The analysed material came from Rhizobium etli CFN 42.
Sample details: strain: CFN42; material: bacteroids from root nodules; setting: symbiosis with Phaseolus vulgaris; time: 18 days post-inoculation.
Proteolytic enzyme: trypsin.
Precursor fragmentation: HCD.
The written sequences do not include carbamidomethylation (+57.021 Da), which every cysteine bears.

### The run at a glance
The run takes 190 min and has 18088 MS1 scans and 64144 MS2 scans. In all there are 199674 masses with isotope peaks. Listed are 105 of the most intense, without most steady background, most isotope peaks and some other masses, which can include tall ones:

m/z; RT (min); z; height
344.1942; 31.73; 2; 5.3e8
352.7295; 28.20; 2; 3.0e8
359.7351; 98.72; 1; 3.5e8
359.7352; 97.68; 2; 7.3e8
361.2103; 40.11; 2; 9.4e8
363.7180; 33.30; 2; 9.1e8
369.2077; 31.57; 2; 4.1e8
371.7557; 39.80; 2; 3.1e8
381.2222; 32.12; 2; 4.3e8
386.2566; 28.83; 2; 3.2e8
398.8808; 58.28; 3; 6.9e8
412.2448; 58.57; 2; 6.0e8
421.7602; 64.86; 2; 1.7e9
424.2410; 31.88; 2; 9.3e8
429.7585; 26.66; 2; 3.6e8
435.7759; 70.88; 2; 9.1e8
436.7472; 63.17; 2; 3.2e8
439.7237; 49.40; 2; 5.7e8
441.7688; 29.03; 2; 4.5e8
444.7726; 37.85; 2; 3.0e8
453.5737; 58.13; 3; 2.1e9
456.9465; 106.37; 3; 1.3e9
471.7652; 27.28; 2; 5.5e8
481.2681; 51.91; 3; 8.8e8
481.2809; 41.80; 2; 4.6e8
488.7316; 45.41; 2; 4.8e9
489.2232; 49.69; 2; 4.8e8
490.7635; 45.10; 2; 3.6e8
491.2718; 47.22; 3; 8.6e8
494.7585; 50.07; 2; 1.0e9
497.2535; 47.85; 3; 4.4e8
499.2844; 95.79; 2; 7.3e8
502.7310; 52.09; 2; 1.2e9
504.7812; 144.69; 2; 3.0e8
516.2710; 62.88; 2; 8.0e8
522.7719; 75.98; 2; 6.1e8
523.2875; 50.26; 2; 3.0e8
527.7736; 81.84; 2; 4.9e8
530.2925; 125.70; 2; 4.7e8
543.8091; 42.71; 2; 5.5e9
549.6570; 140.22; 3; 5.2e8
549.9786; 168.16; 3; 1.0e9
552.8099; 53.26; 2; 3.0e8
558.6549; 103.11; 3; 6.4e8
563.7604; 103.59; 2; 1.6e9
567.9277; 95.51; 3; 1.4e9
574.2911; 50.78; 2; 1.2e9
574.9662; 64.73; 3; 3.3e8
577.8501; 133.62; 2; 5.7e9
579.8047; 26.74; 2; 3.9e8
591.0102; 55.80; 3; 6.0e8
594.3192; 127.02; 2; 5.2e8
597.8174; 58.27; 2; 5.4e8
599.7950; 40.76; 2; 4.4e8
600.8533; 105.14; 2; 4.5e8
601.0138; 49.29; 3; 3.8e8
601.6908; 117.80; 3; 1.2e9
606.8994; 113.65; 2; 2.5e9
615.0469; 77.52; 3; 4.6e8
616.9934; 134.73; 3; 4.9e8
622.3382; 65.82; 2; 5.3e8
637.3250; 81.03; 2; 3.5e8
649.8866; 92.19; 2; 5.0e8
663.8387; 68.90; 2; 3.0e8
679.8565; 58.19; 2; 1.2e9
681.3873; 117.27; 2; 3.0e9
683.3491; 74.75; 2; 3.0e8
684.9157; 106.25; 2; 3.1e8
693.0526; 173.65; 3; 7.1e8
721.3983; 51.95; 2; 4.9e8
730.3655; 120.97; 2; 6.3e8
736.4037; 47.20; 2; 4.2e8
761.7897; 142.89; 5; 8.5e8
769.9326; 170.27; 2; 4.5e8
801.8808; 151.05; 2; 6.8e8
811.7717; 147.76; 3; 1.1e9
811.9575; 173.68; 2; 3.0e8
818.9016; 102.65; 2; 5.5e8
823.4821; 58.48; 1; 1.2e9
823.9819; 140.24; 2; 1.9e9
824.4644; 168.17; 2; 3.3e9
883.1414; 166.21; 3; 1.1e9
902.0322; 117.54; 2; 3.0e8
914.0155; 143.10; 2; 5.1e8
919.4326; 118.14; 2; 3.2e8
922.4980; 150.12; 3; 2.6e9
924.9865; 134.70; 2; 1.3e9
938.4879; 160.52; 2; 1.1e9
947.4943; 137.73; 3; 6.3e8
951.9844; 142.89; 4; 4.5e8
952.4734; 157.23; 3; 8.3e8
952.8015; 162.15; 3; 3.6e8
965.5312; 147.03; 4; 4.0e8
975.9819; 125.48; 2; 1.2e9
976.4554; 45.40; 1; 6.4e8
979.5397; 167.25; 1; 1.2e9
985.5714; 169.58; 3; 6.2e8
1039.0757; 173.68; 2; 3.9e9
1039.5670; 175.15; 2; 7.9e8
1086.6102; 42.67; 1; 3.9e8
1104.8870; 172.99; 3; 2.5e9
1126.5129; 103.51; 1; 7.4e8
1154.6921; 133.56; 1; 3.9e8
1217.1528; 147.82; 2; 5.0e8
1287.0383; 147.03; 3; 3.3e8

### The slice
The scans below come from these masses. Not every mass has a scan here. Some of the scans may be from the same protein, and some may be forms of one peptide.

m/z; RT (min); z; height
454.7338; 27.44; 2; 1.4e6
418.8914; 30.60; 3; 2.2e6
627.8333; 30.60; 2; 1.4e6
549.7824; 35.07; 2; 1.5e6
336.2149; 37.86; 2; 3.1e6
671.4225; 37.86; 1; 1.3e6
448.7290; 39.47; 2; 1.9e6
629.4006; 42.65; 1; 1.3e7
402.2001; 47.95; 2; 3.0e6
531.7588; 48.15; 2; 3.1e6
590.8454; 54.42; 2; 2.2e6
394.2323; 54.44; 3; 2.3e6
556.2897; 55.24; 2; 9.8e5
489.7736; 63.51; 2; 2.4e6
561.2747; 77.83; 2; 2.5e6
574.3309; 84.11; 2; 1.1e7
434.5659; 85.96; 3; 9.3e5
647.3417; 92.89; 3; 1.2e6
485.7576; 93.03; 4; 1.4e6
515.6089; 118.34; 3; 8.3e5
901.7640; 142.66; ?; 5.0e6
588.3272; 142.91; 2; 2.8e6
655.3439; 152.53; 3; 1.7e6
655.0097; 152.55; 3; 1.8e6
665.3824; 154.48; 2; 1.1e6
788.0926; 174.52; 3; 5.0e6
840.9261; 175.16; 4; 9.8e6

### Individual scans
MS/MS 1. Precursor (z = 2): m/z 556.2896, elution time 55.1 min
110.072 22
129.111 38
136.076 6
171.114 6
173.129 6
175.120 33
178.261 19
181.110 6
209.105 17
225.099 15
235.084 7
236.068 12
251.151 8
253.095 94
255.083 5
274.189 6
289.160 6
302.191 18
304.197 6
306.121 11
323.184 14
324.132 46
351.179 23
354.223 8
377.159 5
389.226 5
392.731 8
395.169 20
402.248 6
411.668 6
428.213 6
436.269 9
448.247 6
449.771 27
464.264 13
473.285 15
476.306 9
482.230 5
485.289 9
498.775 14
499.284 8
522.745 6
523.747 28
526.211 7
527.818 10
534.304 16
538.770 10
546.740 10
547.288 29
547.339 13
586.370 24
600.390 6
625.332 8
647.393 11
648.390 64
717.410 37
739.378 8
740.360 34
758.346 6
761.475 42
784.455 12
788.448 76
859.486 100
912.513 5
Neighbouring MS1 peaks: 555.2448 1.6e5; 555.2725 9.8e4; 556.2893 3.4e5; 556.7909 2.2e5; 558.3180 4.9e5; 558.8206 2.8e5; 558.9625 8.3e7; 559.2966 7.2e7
Best candidate: DHAAMLAAGVR (secure)
Source protein: Glyoxalase protein (RHE_CH00384, Q2KD80)
Identified fragments:
m/z 110.072: Imm-H
m/z 175.120: y1
m/z 181.110: int(HA-CO)
m/z 209.105: int(HA)
m/z 225.099: a2
m/z 235.084: b2-H2O
m/z 253.095: b2
m/z 274.189: y2
m/z 306.121: b3-H2O
m/z 324.132: b3
m/z 377.159: b4-H2O
m/z 395.169: b4
m/z 402.248: y4
m/z 473.285: y5
m/z 498.775: y10^2
m/z 526.211: b5
m/z 547.288: precursor-H2O^2
m/z 586.370: y6
m/z 717.410: y7
m/z 788.448: y8
m/z 859.486: y9

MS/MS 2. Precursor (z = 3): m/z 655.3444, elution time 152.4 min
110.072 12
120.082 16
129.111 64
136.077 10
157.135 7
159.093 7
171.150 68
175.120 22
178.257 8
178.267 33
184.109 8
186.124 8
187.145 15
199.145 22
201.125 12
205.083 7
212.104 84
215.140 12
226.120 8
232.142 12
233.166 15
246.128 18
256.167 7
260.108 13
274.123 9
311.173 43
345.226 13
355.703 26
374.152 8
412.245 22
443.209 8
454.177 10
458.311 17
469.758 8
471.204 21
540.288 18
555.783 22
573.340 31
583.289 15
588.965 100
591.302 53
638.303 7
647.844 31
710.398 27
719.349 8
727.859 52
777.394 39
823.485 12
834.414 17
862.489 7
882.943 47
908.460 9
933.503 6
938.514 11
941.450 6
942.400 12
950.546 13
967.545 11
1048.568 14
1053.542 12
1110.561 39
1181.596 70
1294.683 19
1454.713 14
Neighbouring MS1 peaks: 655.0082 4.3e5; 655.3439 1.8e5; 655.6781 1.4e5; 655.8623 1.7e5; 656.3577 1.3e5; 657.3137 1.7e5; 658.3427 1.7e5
Best candidate: VVPNVCIAGDDLHDLLGR via the M+1 peak (secure)
Source protein: Adenylate/guanylate cyclase protein (cyaH, Q2K8M7)
Identified fragments:
m/z 110.072: Imm-H
m/z 171.150: a2
m/z 175.120: y1
m/z 184.109: int(PN-CO)
m/z 199.145: b2
m/z 212.104: int(PN)
m/z 232.142: y2
m/z 246.128: int(CI-CO)
m/z 260.108: int(VC)
m/z 274.123: int(CI)
m/z 311.173: int(VPN)
m/z 345.226: y3
m/z 355.703: y6^2
m/z 374.152: int(NVC)
m/z 412.245: y7^2
m/z 458.311: y4
m/z 469.758: y8^2
m/z 471.204: int(PNVC)
m/z 555.783: y10^2
m/z 573.340: y5
m/z 588.965: y16^3
m/z 591.302: y11^2
m/z 647.844: y12^2
m/z 710.398: y6
m/z 719.349: y13-NH3^2
m/z 727.859: y13^2
m/z 777.394: y14^2
m/z 823.485: y7
m/z 834.414: y15^2
m/z 882.943: y16^2
m/z 938.514: y8
m/z 1053.542: y9
m/z 1110.561: y10
m/z 1181.596: y11
m/z 1294.683: y12
m/z 1454.713: y13

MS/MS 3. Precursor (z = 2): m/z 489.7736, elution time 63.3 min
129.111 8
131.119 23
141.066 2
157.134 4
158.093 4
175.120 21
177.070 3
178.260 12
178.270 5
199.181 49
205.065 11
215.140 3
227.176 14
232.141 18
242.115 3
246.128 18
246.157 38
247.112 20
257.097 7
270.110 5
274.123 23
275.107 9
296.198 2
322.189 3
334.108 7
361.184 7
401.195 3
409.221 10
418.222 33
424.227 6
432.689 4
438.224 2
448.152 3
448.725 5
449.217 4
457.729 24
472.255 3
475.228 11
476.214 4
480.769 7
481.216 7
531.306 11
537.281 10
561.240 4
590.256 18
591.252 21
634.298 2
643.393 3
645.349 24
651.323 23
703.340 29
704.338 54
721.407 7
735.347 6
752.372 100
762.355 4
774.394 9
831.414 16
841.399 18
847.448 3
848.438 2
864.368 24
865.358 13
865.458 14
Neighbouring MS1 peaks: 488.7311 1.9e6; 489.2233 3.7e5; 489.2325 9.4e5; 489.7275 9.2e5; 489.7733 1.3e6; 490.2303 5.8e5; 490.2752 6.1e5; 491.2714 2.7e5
Best candidate: LLTNQSFR (secure)
Source protein: Adenylate/guanylate cyclase protein (cyaH, Q2K8M7)
Identified fragments:
m/z 158.093: y1-NH3
m/z 175.120: y1
m/z 199.181: a2
m/z 227.176: b2
m/z 322.189: y2
m/z 409.221: y3
m/z 424.227: y7-H2O^2
m/z 480.769: precursor-H2O^2
m/z 537.281: y4
m/z 634.298: y5-NH3
m/z 651.323: y5
m/z 735.347: y6-NH3
m/z 752.372: y6
m/z 847.448: y7-H2O
m/z 865.458: y7
Looks chimeric with: LCIDNDAR (2+), giving y2 246.157, b2 274.123, y3 361.184, y4 475.228, y5 590.256, y6 703.340

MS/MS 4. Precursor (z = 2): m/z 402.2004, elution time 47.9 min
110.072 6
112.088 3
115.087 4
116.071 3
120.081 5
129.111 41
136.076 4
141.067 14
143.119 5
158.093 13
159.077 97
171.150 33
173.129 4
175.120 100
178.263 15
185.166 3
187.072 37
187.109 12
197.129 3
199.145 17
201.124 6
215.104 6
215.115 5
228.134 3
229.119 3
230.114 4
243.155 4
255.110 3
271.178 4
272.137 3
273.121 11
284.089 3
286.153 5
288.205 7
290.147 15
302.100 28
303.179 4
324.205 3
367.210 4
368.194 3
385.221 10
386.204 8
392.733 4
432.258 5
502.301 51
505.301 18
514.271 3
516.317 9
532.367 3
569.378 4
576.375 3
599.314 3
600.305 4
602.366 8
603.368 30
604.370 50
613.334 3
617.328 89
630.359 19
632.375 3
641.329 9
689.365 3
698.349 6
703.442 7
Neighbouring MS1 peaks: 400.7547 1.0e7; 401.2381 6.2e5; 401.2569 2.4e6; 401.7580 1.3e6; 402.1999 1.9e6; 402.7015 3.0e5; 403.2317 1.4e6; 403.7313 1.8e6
Best candidate: DADVLDR (uncertain)
Source protein: Probable acetyltransferase protein (RHE_CH01554, Q2K9Y0), if the peptide is right
Identified fragments:
m/z 112.088: Imm-R-NH3
m/z 158.093: y1-NH3
m/z 159.077: a2
m/z 175.120: y1
m/z 187.072: b2
m/z 187.109: int(DV-CO)
m/z 201.124: int(LD-CO)
m/z 215.104: int(DV)
m/z 229.119: int(LD)
m/z 272.137: y2-H2O
m/z 273.121: y2-NH3
m/z 284.089: b3-H2O
m/z 290.147: y2
m/z 302.100: b3
m/z 385.221: y3-H2O
m/z 386.204: y3-NH3
m/z 502.301: y4
m/z 599.314: y5-H2O
m/z 600.305: y5-NH3
m/z 617.328: y5

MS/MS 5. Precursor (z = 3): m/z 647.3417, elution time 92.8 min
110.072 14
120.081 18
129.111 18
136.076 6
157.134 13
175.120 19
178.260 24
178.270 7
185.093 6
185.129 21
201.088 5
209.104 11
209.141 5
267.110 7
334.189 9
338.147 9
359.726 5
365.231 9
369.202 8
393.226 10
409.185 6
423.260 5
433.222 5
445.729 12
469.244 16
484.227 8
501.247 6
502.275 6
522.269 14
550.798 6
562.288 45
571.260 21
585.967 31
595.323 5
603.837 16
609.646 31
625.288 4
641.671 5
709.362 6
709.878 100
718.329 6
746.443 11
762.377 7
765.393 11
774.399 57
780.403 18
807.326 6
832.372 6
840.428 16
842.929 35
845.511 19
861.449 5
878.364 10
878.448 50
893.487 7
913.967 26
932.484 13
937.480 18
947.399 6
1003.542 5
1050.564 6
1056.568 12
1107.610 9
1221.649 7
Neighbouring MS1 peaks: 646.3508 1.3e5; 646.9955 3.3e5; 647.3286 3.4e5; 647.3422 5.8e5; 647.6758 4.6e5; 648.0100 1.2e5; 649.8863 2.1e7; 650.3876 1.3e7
Best candidate: IAAHEPDRLPPLEYYR (secure)
Source protein: Adenylate/guanylate cyclase protein (cyaH, Q2K8M7)
Identified fragments:
m/z 110.072: Imm-H
m/z 136.076: Imm-Y
m/z 157.134: a2
m/z 175.120: y1
m/z 185.129: b2
m/z 209.104: int(AH)
m/z 267.110: int(HE)
m/z 338.147: int(AHE)
m/z 365.231: a4
m/z 393.226: b4
m/z 409.185: int(AAHE)
m/z 445.729: b8^2
m/z 469.244: y7^2
m/z 501.247: y3
m/z 502.275: b9^2
m/z 522.269: b5
m/z 550.798: b10^2
m/z 562.288: y13^3
m/z 585.967: y14^3
m/z 595.323: y9-NH3^2
m/z 603.837: y9^2
m/z 609.646: y15^3
m/z 641.671: precursor-NH3^3
m/z 709.878: y11^2
m/z 765.393: y12-H2O^2
m/z 774.399: y12^2
m/z 840.428: y6
m/z 842.929: y13^2
m/z 878.448: y14^2
m/z 913.967: y15^2
m/z 937.480: y7
m/z 1003.542: b9
m/z 1050.564: y8

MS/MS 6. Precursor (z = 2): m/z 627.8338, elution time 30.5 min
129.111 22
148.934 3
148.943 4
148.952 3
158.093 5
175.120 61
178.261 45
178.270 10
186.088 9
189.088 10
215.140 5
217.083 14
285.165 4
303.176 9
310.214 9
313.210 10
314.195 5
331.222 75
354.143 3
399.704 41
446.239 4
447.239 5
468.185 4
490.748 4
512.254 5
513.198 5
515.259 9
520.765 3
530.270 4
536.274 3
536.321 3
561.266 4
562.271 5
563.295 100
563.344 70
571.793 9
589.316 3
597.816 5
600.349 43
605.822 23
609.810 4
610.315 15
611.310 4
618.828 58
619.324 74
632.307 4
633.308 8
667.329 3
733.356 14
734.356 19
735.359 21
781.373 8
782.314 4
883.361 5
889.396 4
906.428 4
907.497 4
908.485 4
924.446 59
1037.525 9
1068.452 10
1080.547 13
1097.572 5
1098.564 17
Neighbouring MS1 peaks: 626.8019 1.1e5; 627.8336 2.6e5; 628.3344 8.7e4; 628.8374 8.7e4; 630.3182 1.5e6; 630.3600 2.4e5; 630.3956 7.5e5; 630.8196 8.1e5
Best candidate: LTLENHTDRR (secure)
Source protein: Adenylate/guanylate cyclase protein (cyaH, Q2K8M7)
Identified fragments:
m/z 158.093: y1-NH3
m/z 175.120: y1
m/z 189.088: int(TD-CO)
m/z 215.140: b2
m/z 217.083: int(TD)
m/z 310.214: b3-H2O
m/z 313.210: y2-H2O
m/z 314.195: y2-NH3
m/z 331.222: y2
m/z 354.143: int(HTD)
m/z 399.704: y6^2
m/z 468.185: int(NHTD)
m/z 512.254: y8-NH3^2
m/z 520.765: y8^2
m/z 530.270: y4-NH3
m/z 618.828: precursor-H2O^2
m/z 619.324: precursor-NH3^2
m/z 667.329: y5-NH3
m/z 781.373: y6-NH3
m/z 906.428: b8-H2O
m/z 924.446: b8
m/z 1080.547: b9

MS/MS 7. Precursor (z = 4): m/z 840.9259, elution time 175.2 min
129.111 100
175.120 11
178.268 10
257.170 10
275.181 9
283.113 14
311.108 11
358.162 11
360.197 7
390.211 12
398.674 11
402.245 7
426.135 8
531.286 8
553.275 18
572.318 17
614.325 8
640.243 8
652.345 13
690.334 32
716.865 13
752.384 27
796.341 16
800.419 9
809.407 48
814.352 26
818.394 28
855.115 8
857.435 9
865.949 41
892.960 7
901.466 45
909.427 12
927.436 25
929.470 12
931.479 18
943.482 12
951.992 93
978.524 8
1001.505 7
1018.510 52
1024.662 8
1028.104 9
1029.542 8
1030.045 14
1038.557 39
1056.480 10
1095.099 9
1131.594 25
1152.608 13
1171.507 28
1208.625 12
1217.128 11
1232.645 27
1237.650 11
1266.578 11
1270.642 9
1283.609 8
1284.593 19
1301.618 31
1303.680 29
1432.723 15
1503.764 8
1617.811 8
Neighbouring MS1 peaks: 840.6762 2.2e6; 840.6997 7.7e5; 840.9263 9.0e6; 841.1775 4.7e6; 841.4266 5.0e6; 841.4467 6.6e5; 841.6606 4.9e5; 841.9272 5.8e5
Best candidate: no confident match

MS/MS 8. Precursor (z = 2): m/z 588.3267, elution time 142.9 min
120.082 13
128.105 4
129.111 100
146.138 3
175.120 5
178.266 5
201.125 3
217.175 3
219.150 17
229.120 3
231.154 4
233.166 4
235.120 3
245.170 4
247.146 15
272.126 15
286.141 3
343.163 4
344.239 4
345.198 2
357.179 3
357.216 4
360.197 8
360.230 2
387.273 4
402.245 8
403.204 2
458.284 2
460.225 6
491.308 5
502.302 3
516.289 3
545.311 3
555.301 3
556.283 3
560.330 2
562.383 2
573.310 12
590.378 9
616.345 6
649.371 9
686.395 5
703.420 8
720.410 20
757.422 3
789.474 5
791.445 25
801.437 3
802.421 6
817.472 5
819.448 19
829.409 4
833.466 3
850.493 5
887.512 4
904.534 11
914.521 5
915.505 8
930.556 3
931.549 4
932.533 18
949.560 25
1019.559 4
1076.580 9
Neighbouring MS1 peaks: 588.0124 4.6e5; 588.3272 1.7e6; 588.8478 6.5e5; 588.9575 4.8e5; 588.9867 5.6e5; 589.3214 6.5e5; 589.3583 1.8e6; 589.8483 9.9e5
Best candidate: VGDLAAFDLVR (secure)
Source protein: Adenylate/guanylate cyclase protein (cyaH, Q2K8M7)
Identified fragments:
m/z 120.082: Imm-F
m/z 175.120: y1
m/z 272.126: b3
m/z 286.141: int(GDL)
m/z 357.179: int(GDLA)
m/z 387.273: y3
m/z 502.302: y4
m/z 649.371: y5
m/z 720.410: y6
m/z 791.445: y7
m/z 887.512: y8-NH3
m/z 904.534: y8
m/z 1019.559: y9
m/z 1076.580: y10

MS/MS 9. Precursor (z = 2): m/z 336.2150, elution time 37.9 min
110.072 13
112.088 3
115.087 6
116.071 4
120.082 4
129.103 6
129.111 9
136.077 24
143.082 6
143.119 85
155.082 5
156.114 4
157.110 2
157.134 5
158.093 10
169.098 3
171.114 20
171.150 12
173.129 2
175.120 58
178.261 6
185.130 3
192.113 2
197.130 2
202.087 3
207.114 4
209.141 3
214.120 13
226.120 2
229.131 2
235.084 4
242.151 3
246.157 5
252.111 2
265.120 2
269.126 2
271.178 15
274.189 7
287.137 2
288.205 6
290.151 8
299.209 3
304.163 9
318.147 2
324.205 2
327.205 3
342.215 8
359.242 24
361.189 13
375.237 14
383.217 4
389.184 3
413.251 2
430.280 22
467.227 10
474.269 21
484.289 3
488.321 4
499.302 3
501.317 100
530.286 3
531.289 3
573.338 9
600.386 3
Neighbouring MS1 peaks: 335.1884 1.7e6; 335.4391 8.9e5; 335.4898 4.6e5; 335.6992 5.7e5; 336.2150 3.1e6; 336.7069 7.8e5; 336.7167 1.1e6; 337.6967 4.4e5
Best candidate: AVAAALR (probable)
Source protein: Adenylate/guanylate cyclase protein (cyaH, Q2K8M7)
Identified fragments:
m/z 112.088: Imm-R-NH3
m/z 115.087: int(AA-CO)
m/z 143.082: int(AA)
m/z 143.119: a2
m/z 157.110: y1-H2O
m/z 157.134: int(AL-CO)
m/z 158.093: y1-NH3
m/z 171.114: b2
m/z 175.120: y1
m/z 185.130: int(AL)
m/z 214.120: int(AAA)
m/z 242.151: b3
m/z 271.178: y2-NH3
m/z 288.205: y2
m/z 327.205: int(AAAL)
m/z 342.215: y3-NH3
m/z 359.242: y3
m/z 413.251: y4-NH3
m/z 430.280: y4
m/z 484.289: y5-NH3
m/z 501.317: y5
m/z 600.386: y6

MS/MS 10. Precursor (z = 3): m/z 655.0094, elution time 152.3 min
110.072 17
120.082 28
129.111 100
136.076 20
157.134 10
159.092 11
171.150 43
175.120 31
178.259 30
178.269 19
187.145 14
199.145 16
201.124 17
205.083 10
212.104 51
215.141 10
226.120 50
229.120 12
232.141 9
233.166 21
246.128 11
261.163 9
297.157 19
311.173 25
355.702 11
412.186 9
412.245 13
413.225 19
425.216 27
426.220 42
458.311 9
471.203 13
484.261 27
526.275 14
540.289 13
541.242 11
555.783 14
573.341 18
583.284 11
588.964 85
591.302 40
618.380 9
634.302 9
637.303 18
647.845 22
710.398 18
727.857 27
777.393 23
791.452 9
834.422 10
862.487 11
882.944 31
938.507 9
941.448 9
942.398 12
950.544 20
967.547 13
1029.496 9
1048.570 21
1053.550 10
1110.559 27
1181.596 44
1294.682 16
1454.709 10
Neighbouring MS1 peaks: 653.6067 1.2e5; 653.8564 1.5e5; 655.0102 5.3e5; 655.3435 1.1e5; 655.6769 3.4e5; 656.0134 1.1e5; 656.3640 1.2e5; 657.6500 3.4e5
Best candidate: VVPNVCIAGDDLHDLLGR (secure)
Source protein: Adenylate/guanylate cyclase protein (cyaH, Q2K8M7)
Identified fragments:
m/z 110.072: Imm-H
m/z 171.150: a2
m/z 175.120: y1
m/z 199.145: b2
m/z 232.141: y2
m/z 311.173: int(VPN)
m/z 355.702: y6^2
m/z 412.245: y7^2
m/z 458.311: y4
m/z 471.203: int(PNVC)
m/z 555.783: y10^2
m/z 573.341: y5
m/z 588.964: y16^3
m/z 591.302: y11^2
m/z 647.845: y12^2
m/z 710.398: y6
m/z 727.857: y13^2
m/z 777.393: y14^2
m/z 834.422: y15^2
m/z 882.944: y16^2
m/z 938.507: y8
m/z 1110.559: y10
m/z 1181.596: y11
m/z 1294.682: y12
m/z 1454.709: y13

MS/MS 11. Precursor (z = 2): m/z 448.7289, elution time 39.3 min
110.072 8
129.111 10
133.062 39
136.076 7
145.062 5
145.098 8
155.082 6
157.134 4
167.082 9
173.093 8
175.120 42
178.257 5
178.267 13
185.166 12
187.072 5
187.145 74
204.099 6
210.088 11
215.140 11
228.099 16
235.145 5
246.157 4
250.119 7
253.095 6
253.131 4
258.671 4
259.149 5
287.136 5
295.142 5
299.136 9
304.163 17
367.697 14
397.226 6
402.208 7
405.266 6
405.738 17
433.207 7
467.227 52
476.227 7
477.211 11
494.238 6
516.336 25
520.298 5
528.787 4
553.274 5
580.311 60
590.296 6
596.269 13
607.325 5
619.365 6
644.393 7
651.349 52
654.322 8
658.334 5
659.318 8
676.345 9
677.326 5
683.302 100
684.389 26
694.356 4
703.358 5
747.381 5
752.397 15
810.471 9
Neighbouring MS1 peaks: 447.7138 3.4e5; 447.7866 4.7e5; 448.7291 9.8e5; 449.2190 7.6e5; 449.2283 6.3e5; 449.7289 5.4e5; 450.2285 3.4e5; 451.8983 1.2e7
Best candidate: GSTALYER (secure)
Source protein: Adenylate/guanylate cyclase protein (cyaH, Q2K8M7)
Identified fragments:
m/z 136.076: Imm-Y
m/z 145.062: b2
m/z 175.120: y1
m/z 228.099: b3-H2O
m/z 287.136: y2-NH3
m/z 299.136: b4-H2O
m/z 304.163: y2
m/z 367.697: y6-H2O^2
m/z 467.227: y3
m/z 580.311: y4
m/z 651.349: y5
m/z 752.397: y6

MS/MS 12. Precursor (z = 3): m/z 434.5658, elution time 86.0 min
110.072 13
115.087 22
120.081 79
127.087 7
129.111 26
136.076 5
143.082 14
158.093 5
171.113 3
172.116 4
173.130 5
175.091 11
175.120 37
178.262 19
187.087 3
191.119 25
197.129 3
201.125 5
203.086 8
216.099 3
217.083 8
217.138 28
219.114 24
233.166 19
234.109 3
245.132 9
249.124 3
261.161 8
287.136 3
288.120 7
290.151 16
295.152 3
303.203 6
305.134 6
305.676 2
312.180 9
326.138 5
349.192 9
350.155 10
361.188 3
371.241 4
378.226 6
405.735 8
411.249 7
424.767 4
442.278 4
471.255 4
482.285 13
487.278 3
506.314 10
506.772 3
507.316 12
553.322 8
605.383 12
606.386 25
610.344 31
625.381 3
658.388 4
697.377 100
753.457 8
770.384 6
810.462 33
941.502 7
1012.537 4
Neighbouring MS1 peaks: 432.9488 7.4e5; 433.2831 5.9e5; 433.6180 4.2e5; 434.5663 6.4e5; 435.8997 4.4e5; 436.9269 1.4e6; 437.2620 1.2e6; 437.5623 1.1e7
Best candidate: AAFAMISGAAVHR (secure)
Source protein: Hypothetical conserved protein (RHE_CH02434, Q2K7H4)
Identified fragments:
m/z 110.072: Imm-H
m/z 115.087: a2
m/z 120.081: Imm-F
m/z 143.082: b2
m/z 158.093: y1-NH3
m/z 171.113: int(AV)
m/z 173.130: int(IS-CO)
m/z 175.091: int(AM-CO)
m/z 175.120: y1
m/z 191.119: int(AF-CO)
m/z 201.125: int(IS)
m/z 203.086: int(AM)
m/z 216.099: int(SGA)
m/z 217.138: int(MI-CO)
m/z 219.114: int(AF)
m/z 245.132: int(MI)
m/z 287.136: int(SGAA)
m/z 290.151: b3
m/z 295.152: y2-NH3
m/z 305.676: y6^2
m/z 312.180: y2
m/z 349.192: y7^2
m/z 350.155: int(FAM)
m/z 361.188: b4
m/z 405.735: y8^2
m/z 411.249: y3
m/z 471.255: y9^2
m/z 482.285: y4
m/z 506.772: y10^2
m/z 553.322: y5
m/z 610.344: y6
m/z 697.377: y7
m/z 810.462: y8
m/z 941.502: y9
m/z 1012.537: y10

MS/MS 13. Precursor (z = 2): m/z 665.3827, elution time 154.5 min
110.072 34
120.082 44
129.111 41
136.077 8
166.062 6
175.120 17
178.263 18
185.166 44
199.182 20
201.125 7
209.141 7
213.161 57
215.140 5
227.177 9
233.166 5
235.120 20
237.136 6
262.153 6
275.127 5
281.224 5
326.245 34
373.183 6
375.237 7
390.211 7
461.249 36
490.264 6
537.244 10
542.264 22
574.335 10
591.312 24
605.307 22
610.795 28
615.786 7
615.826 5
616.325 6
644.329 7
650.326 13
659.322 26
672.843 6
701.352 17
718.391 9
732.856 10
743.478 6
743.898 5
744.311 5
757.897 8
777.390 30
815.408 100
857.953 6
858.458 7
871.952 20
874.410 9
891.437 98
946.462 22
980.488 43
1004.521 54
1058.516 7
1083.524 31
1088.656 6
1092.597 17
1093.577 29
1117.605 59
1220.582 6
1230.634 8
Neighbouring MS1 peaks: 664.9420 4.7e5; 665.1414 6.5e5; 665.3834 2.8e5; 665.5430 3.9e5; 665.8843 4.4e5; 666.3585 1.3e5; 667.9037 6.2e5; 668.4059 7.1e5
Best candidate: LVLINWTDVTR (secure)
Source protein: Amino acid ABC transporter, permease protein (braE, Q2K4Z8)
Identified fragments:
m/z 175.120: y1
m/z 185.166: a2
m/z 213.161: b2
m/z 326.245: b3
m/z 375.237: y3
m/z 490.264: y4
m/z 591.312: y5
m/z 777.390: y6
m/z 874.410: y7-NH3
m/z 891.437: y7
m/z 1004.521: y8
m/z 1117.605: y9
Looks chimeric with: RYLGDIFDIHGGGLDLIFPHHENEIAQSR (5+), giving y2 262.153, y3 390.211, y4 461.249, y5 574.335, b5 605.307, b6 718.391, y8 946.462, b8 980.488, y9 1083.524, b9 1093.577, y10 1220.582, b10 1230.634

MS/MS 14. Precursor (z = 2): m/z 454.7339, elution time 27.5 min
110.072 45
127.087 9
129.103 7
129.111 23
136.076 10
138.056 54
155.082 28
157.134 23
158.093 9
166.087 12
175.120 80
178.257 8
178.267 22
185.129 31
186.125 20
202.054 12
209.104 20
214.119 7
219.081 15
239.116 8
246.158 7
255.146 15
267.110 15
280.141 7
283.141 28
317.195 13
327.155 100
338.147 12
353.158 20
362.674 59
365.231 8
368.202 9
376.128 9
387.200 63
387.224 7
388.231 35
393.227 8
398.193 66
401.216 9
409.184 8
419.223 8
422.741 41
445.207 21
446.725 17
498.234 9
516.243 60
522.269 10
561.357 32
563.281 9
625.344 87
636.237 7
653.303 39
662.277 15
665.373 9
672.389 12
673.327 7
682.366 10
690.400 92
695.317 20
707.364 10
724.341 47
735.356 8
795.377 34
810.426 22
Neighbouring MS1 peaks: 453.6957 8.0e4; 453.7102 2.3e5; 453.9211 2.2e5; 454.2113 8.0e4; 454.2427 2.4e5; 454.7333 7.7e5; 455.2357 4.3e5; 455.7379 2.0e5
Relative to scan 5, this peptide measures about 1031.55 Da lighter. Recurring here: that scan's b2, b4, b5 and y1. Moved by the same mass, divided by the ion's charge: that scan's y13^2 to 327.155 (y5^2 here), y14^2 to 362.674 (y6^2 here), y15^2 to 398.193 (y7^2 here).
Best candidate: IAAHEPDR (secure)
Source protein: Adenylate/guanylate cyclase protein (cyaH, Q2K8M7)
Identified fragments:
m/z 110.072: Imm-H
m/z 157.134: a2
m/z 158.093: y1-NH3
m/z 175.120: y1
m/z 185.129: b2
m/z 209.104: int(AH)
m/z 239.116: int(HE-CO)
m/z 267.110: int(HE)
m/z 280.141: int(AAH)
m/z 327.155: y5^2
m/z 338.147: int(AHE)
m/z 362.674: y6^2
m/z 365.231: a4
m/z 387.200: y3
m/z 393.227: b4
m/z 398.193: y7^2
m/z 409.184: int(AAHE)
m/z 498.234: y4-H2O
m/z 516.243: y4
m/z 522.269: b5
m/z 653.303: y5
m/z 724.341: y6
m/z 795.377: y7

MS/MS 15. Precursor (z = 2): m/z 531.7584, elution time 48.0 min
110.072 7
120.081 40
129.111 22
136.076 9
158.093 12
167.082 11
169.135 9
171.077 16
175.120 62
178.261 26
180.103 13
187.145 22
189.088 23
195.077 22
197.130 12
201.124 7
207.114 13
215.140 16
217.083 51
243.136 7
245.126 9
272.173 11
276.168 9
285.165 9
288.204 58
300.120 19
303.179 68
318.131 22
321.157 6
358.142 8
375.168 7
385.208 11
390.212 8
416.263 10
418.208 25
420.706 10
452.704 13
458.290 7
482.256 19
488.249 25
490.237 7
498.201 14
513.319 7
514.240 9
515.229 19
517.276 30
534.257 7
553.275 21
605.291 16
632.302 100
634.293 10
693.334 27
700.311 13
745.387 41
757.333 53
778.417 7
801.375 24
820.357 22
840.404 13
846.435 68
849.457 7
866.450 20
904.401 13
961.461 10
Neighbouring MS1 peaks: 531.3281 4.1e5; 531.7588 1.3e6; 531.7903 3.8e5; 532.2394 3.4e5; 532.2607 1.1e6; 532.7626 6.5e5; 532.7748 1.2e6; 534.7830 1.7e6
Best candidate: TDTLDVDQR (secure)
Source protein: Adenylate/guanylate cyclase protein (cyaH, Q2K8M7)
Identified fragments:
m/z 158.093: y1-NH3
m/z 175.120: y1
m/z 187.145: int(TL-CO)
m/z 189.088: a2
m/z 197.130: int(TL-H2O)
m/z 215.140: int(TL)
m/z 217.083: b2
m/z 300.120: b3-H2O
m/z 303.179: y2
m/z 318.131: b3
m/z 418.208: y3
m/z 517.276: y4
m/z 632.302: y5
m/z 745.387: y6
m/z 846.435: y7
m/z 961.461: y8

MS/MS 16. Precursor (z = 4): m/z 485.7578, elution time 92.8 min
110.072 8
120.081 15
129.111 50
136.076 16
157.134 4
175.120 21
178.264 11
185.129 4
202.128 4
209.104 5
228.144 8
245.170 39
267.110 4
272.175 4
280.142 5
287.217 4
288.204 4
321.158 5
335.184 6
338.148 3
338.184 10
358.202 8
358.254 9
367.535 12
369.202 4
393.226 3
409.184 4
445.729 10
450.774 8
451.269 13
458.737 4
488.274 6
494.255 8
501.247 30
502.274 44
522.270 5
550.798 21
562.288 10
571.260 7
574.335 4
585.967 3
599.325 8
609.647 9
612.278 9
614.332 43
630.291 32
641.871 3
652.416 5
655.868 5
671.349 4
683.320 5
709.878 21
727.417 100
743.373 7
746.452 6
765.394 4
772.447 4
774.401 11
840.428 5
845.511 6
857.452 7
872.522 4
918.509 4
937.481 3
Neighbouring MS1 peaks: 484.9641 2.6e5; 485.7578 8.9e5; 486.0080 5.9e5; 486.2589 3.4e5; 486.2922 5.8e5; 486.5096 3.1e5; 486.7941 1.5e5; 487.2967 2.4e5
The same neutral mass as scan 5, at another charge and at about the same time. The peaks in common include scan 5's y3, y6, y7, y11^2, y12^2, y13^3, y14^3 and y15^3.
Best candidate: IAAHEPDRLPPLEYYR (secure)
Source protein: Adenylate/guanylate cyclase protein (cyaH, Q2K8M7)
Identified fragments:
m/z 110.072: Imm-H
m/z 136.076: Imm-Y
m/z 157.134: a2
m/z 175.120: y1
m/z 185.129: b2
m/z 209.104: int(AH)
m/z 267.110: int(HE)
m/z 280.142: int(AAH)
m/z 321.158: y2-NH3
m/z 335.184: b9^3
m/z 338.148: int(AHE)
m/z 338.184: y2
m/z 367.535: b10^3
m/z 393.226: b4
m/z 409.184: int(AAHE)
m/z 445.729: b8^2
m/z 501.247: y3
m/z 502.274: b9^2
m/z 522.270: b5
m/z 550.798: b10^2
m/z 562.288: y13^3
m/z 585.967: y14^3
m/z 599.325: b11^2
m/z 609.647: y15^3
m/z 612.278: y4-H2O
m/z 630.291: y4
m/z 655.868: b12^2
m/z 709.878: y11^2
m/z 743.373: y5
m/z 765.394: y12-H2O^2
m/z 774.401: y12^2
m/z 840.428: y6
m/z 937.481: y7

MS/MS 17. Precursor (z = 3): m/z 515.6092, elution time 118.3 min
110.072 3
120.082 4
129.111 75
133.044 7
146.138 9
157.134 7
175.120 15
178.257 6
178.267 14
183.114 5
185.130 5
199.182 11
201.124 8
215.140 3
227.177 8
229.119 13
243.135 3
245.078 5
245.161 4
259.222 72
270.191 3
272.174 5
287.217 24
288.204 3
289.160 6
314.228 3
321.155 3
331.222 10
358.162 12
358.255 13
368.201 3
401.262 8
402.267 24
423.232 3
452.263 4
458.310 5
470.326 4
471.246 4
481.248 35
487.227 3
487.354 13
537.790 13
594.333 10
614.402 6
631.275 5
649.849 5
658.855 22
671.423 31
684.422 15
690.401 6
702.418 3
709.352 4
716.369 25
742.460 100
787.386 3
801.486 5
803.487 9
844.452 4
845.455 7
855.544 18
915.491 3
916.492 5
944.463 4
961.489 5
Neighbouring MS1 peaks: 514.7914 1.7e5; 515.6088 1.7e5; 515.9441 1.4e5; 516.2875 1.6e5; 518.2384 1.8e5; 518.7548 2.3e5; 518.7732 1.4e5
Best candidate: LDELIPEFAADRR (secure)
Source protein: Hypothetical conserved protein (RHE_CH02434, Q2K7H4)
Identified fragments:
m/z 120.082: Imm-F
m/z 175.120: y1
m/z 201.124: a2
m/z 229.119: b2
m/z 331.222: y2
m/z 358.162: b3
m/z 368.201: y6^2
m/z 471.246: b4
m/z 481.248: y8^2
m/z 537.790: y9^2
m/z 594.333: y10^2
m/z 631.275: int(PEFAAD)
m/z 649.849: y11-H2O^2
m/z 658.855: y11^2
m/z 716.369: y12^2
m/z 944.463: y8-NH3
m/z 961.489: y8

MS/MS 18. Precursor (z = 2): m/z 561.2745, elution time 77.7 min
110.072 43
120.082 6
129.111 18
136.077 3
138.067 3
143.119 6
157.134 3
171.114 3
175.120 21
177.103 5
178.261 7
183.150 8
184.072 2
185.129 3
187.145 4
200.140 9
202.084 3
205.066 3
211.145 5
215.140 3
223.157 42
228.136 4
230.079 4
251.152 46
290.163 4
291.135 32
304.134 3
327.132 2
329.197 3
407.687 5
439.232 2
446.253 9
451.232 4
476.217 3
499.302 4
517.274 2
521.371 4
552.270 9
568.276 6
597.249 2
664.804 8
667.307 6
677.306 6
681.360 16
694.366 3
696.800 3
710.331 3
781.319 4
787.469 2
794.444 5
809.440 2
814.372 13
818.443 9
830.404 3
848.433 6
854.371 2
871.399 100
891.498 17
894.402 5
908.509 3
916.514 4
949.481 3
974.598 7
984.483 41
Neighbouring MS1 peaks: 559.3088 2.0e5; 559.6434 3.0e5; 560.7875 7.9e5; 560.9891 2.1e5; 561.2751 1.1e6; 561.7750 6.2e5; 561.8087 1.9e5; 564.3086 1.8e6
Best candidate: HLGFSEFER (secure)
Source protein: Probable acetyltransferase protein (RHE_CH01554, Q2K9Y0)
Identified fragments:
m/z 110.072: Imm-H
m/z 120.082: Imm-F
m/z 143.119: int(LG-CO)
m/z 171.114: int(LG)
m/z 175.120: y1
m/z 223.157: a2
m/z 251.152: b2
m/z 290.163: b3-H2O
m/z 451.232: y3
m/z 552.270: precursor-H2O^2
m/z 667.307: y5
m/z 814.372: y6
m/z 854.371: y7-NH3
m/z 871.399: y7
m/z 984.483: y8

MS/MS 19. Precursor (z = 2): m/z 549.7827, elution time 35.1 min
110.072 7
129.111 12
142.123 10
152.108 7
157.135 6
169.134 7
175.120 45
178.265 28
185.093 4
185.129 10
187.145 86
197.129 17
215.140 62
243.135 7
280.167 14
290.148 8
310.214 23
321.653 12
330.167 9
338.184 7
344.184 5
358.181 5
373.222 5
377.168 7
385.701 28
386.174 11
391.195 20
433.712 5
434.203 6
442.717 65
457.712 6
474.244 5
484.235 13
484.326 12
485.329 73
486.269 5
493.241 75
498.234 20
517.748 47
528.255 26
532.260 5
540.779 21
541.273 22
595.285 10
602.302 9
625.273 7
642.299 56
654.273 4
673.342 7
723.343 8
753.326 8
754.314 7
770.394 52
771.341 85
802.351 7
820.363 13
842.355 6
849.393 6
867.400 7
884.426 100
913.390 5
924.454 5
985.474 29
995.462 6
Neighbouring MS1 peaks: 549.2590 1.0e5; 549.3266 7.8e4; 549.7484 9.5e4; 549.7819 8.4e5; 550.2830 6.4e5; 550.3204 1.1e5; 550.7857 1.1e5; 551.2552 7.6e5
Compared with scan 6, the neutral mass is about 156.10 Da lighter. The peaks in common include that scan's b2, b8 and y1. Shifted by that mass, divided by the ion's charge: that scan's y6^2 to 321.653 (y5^2 here), y8^2 to 442.717 (y7^2 here).
Best candidate: LTLENHTDR (secure)
Source protein: Adenylate/guanylate cyclase protein (cyaH, Q2K8M7)
Identified fragments:
m/z 110.072: Imm-H
m/z 175.120: y1
m/z 187.145: a2
m/z 197.129: b2-H2O
m/z 215.140: b2
m/z 243.135: int(LE)
m/z 290.148: y2
m/z 310.214: b3-H2O
m/z 321.653: y5^2
m/z 344.184: int(TLE)
m/z 377.168: y6-H2O^2
m/z 386.174: y6^2
m/z 391.195: y3
m/z 433.712: y7-H2O^2
m/z 434.203: y7-NH3^2
m/z 442.717: y7^2
m/z 484.235: y8-H2O^2
m/z 493.241: y8^2
m/z 528.255: y4
m/z 540.779: precursor-H2O^2
m/z 541.273: precursor-NH3^2
m/z 625.273: y5-NH3
m/z 642.299: y5
m/z 753.326: y6-H2O
m/z 754.314: y6-NH3
m/z 771.341: y6
m/z 867.400: y7-NH3
m/z 884.426: y7
m/z 924.454: b8
m/z 985.474: y8

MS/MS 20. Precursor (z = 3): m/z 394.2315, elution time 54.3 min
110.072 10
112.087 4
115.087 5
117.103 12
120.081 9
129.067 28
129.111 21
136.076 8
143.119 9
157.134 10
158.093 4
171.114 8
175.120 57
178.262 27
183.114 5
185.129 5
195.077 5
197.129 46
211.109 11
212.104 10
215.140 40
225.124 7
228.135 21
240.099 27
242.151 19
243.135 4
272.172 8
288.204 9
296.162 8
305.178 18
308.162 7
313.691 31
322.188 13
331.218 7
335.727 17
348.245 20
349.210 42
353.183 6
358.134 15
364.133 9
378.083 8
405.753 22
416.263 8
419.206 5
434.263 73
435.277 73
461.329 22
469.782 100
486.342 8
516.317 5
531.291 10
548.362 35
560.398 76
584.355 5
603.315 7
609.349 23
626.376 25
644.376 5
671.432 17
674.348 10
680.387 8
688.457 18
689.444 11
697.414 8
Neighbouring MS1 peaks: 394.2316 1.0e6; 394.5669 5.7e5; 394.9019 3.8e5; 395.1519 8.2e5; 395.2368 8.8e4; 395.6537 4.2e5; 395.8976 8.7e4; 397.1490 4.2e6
Best candidate: EIAGLAPTRPR (secure)
Source protein: Probable acetyltransferase protein (RHE_CH01554, Q2K9Y0)
Identified fragments:
m/z 112.087: Imm-R-NH3
m/z 129.067: int(AG)
m/z 143.119: int(GL-CO)
m/z 157.134: int(IA-CO)
m/z 158.093: y1-NH3
m/z 171.114: int(GL)
m/z 175.120: y1
m/z 185.129: int(IA)
m/z 215.140: a2
m/z 225.124: b2-H2O
m/z 242.151: int(IAG)
m/z 243.135: b2
m/z 272.172: y2
m/z 296.162: b3-H2O
m/z 305.178: y5-NH3^2
m/z 313.691: y5^2
m/z 349.210: y6^2
m/z 353.183: b4-H2O
m/z 405.753: y7^2
m/z 434.263: y8^2
m/z 469.782: y9^2
m/z 609.349: y5-NH3
m/z 626.376: y5
m/z 680.387: y6-NH3
m/z 697.414: y6

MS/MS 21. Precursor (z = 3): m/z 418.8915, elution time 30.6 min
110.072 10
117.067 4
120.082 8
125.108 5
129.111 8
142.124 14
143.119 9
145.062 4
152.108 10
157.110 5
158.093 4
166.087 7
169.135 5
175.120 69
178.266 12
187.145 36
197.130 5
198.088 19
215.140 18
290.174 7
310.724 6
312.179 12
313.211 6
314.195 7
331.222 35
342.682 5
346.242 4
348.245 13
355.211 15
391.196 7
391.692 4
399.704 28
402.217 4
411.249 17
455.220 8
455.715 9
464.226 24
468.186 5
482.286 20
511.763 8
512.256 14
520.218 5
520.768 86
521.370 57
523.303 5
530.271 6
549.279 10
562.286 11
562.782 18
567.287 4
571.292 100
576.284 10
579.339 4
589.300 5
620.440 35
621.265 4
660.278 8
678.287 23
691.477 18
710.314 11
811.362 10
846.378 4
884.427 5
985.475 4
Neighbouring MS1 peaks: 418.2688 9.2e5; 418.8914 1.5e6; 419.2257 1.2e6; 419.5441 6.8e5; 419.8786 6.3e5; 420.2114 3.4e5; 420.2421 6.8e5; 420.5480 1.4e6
Same neutral mass as scan 6, in a different charge state and at about the same time. The peaks in common include scan 6's b2, y1, y2, y6^2 and y8^2.
Best candidate: LTLENHTDRR (secure)
Source protein: Adenylate/guanylate cyclase protein (cyaH, Q2K8M7)
Identified fragments:
m/z 110.072: Imm-H
m/z 157.110: y1-H2O
m/z 158.093: y1-NH3
m/z 175.120: y1
m/z 187.145: a2
m/z 197.130: b2-H2O
m/z 215.140: b2
m/z 313.211: y2-H2O
m/z 314.195: y2-NH3
m/z 331.222: y2
m/z 342.682: y5^2
m/z 399.704: y6^2
m/z 455.220: y7-H2O^2
m/z 455.715: y7-NH3^2
m/z 464.226: y7^2
m/z 468.186: int(NHTD)
m/z 511.763: y8-H2O^2
m/z 512.256: y8-NH3^2
m/z 520.768: y8^2
m/z 530.271: y4-NH3
m/z 562.286: y9-H2O^2
m/z 562.782: y9-NH3^2
m/z 571.292: y9^2

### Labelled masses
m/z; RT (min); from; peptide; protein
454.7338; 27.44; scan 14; IAAHEPDR; cyaH
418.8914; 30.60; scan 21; LTLENHTDRR; cyaH
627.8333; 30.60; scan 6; LTLENHTDRR; cyaH
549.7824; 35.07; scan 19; LTLENHTDR; cyaH
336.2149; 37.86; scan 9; AVAAALR; cyaH
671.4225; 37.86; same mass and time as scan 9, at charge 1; AVAAALR; cyaH
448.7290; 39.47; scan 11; GSTALYER; cyaH
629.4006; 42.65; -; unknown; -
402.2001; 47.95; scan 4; DADVLDR (uncertain); Probable acetyltransferase protein (Q2K9Y0), if the peptide is right
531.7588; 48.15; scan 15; TDTLDVDQR; cyaH
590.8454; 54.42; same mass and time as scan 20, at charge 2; EIAGLAPTRPR; Probable acetyltransferase protein (Q2K9Y0)
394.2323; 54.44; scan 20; EIAGLAPTRPR; Probable acetyltransferase protein (Q2K9Y0)
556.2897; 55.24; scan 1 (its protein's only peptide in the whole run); DHAAMLAAGVR; Glyoxalase protein (Q2KD80) (rests on one peptide)
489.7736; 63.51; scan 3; LLTNQSFR; cyaH
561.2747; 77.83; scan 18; HLGFSEFER; Probable acetyltransferase protein (Q2K9Y0)
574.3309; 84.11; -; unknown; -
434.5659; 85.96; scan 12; AAFAMISGAAVHR; Hypothetical conserved protein (Q2K7H4)
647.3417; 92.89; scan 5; IAAHEPDRLPPLEYYR; cyaH
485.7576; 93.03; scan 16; IAAHEPDRLPPLEYYR; cyaH
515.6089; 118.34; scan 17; LDELIPEFAADRR; Hypothetical conserved protein (Q2K7H4)
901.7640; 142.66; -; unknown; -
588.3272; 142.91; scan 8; VGDLAAFDLVR; cyaH
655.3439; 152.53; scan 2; VVPNVCIAGDDLHDLLGR via the M+1 peak; cyaH
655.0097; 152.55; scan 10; VVPNVCIAGDDLHDLLGR; cyaH
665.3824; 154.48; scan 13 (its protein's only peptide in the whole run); LVLINWTDVTR; braE (rests on one peptide)
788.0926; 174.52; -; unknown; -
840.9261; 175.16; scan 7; unknown; -

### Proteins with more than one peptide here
- Scans 2, 3, 5, 6, 8, 9, 10, 11, 14, 15, 16, 19 and 21: 10 peptides of Adenylate/guanylate cyclase protein (cyaH, Q2K8M7). These scans cover residues 126-141, 235-262, 272-279, 284-292, 307-325 and 360-366 of its 468 residues.
- Scans 12 and 17: 2 peptides of Hypothetical conserved protein (RHE_CH02434, Q2K7H4). These scans cover residues 87-99 and 105-117 of its 201 residues.
- Scans 18 and 20: 2 peptides of Probable acetyltransferase protein (RHE_CH01554, Q2K9Y0). These scans cover residues 95-105 and 181-189 of its 204 residues. Scan 4 may belong here too.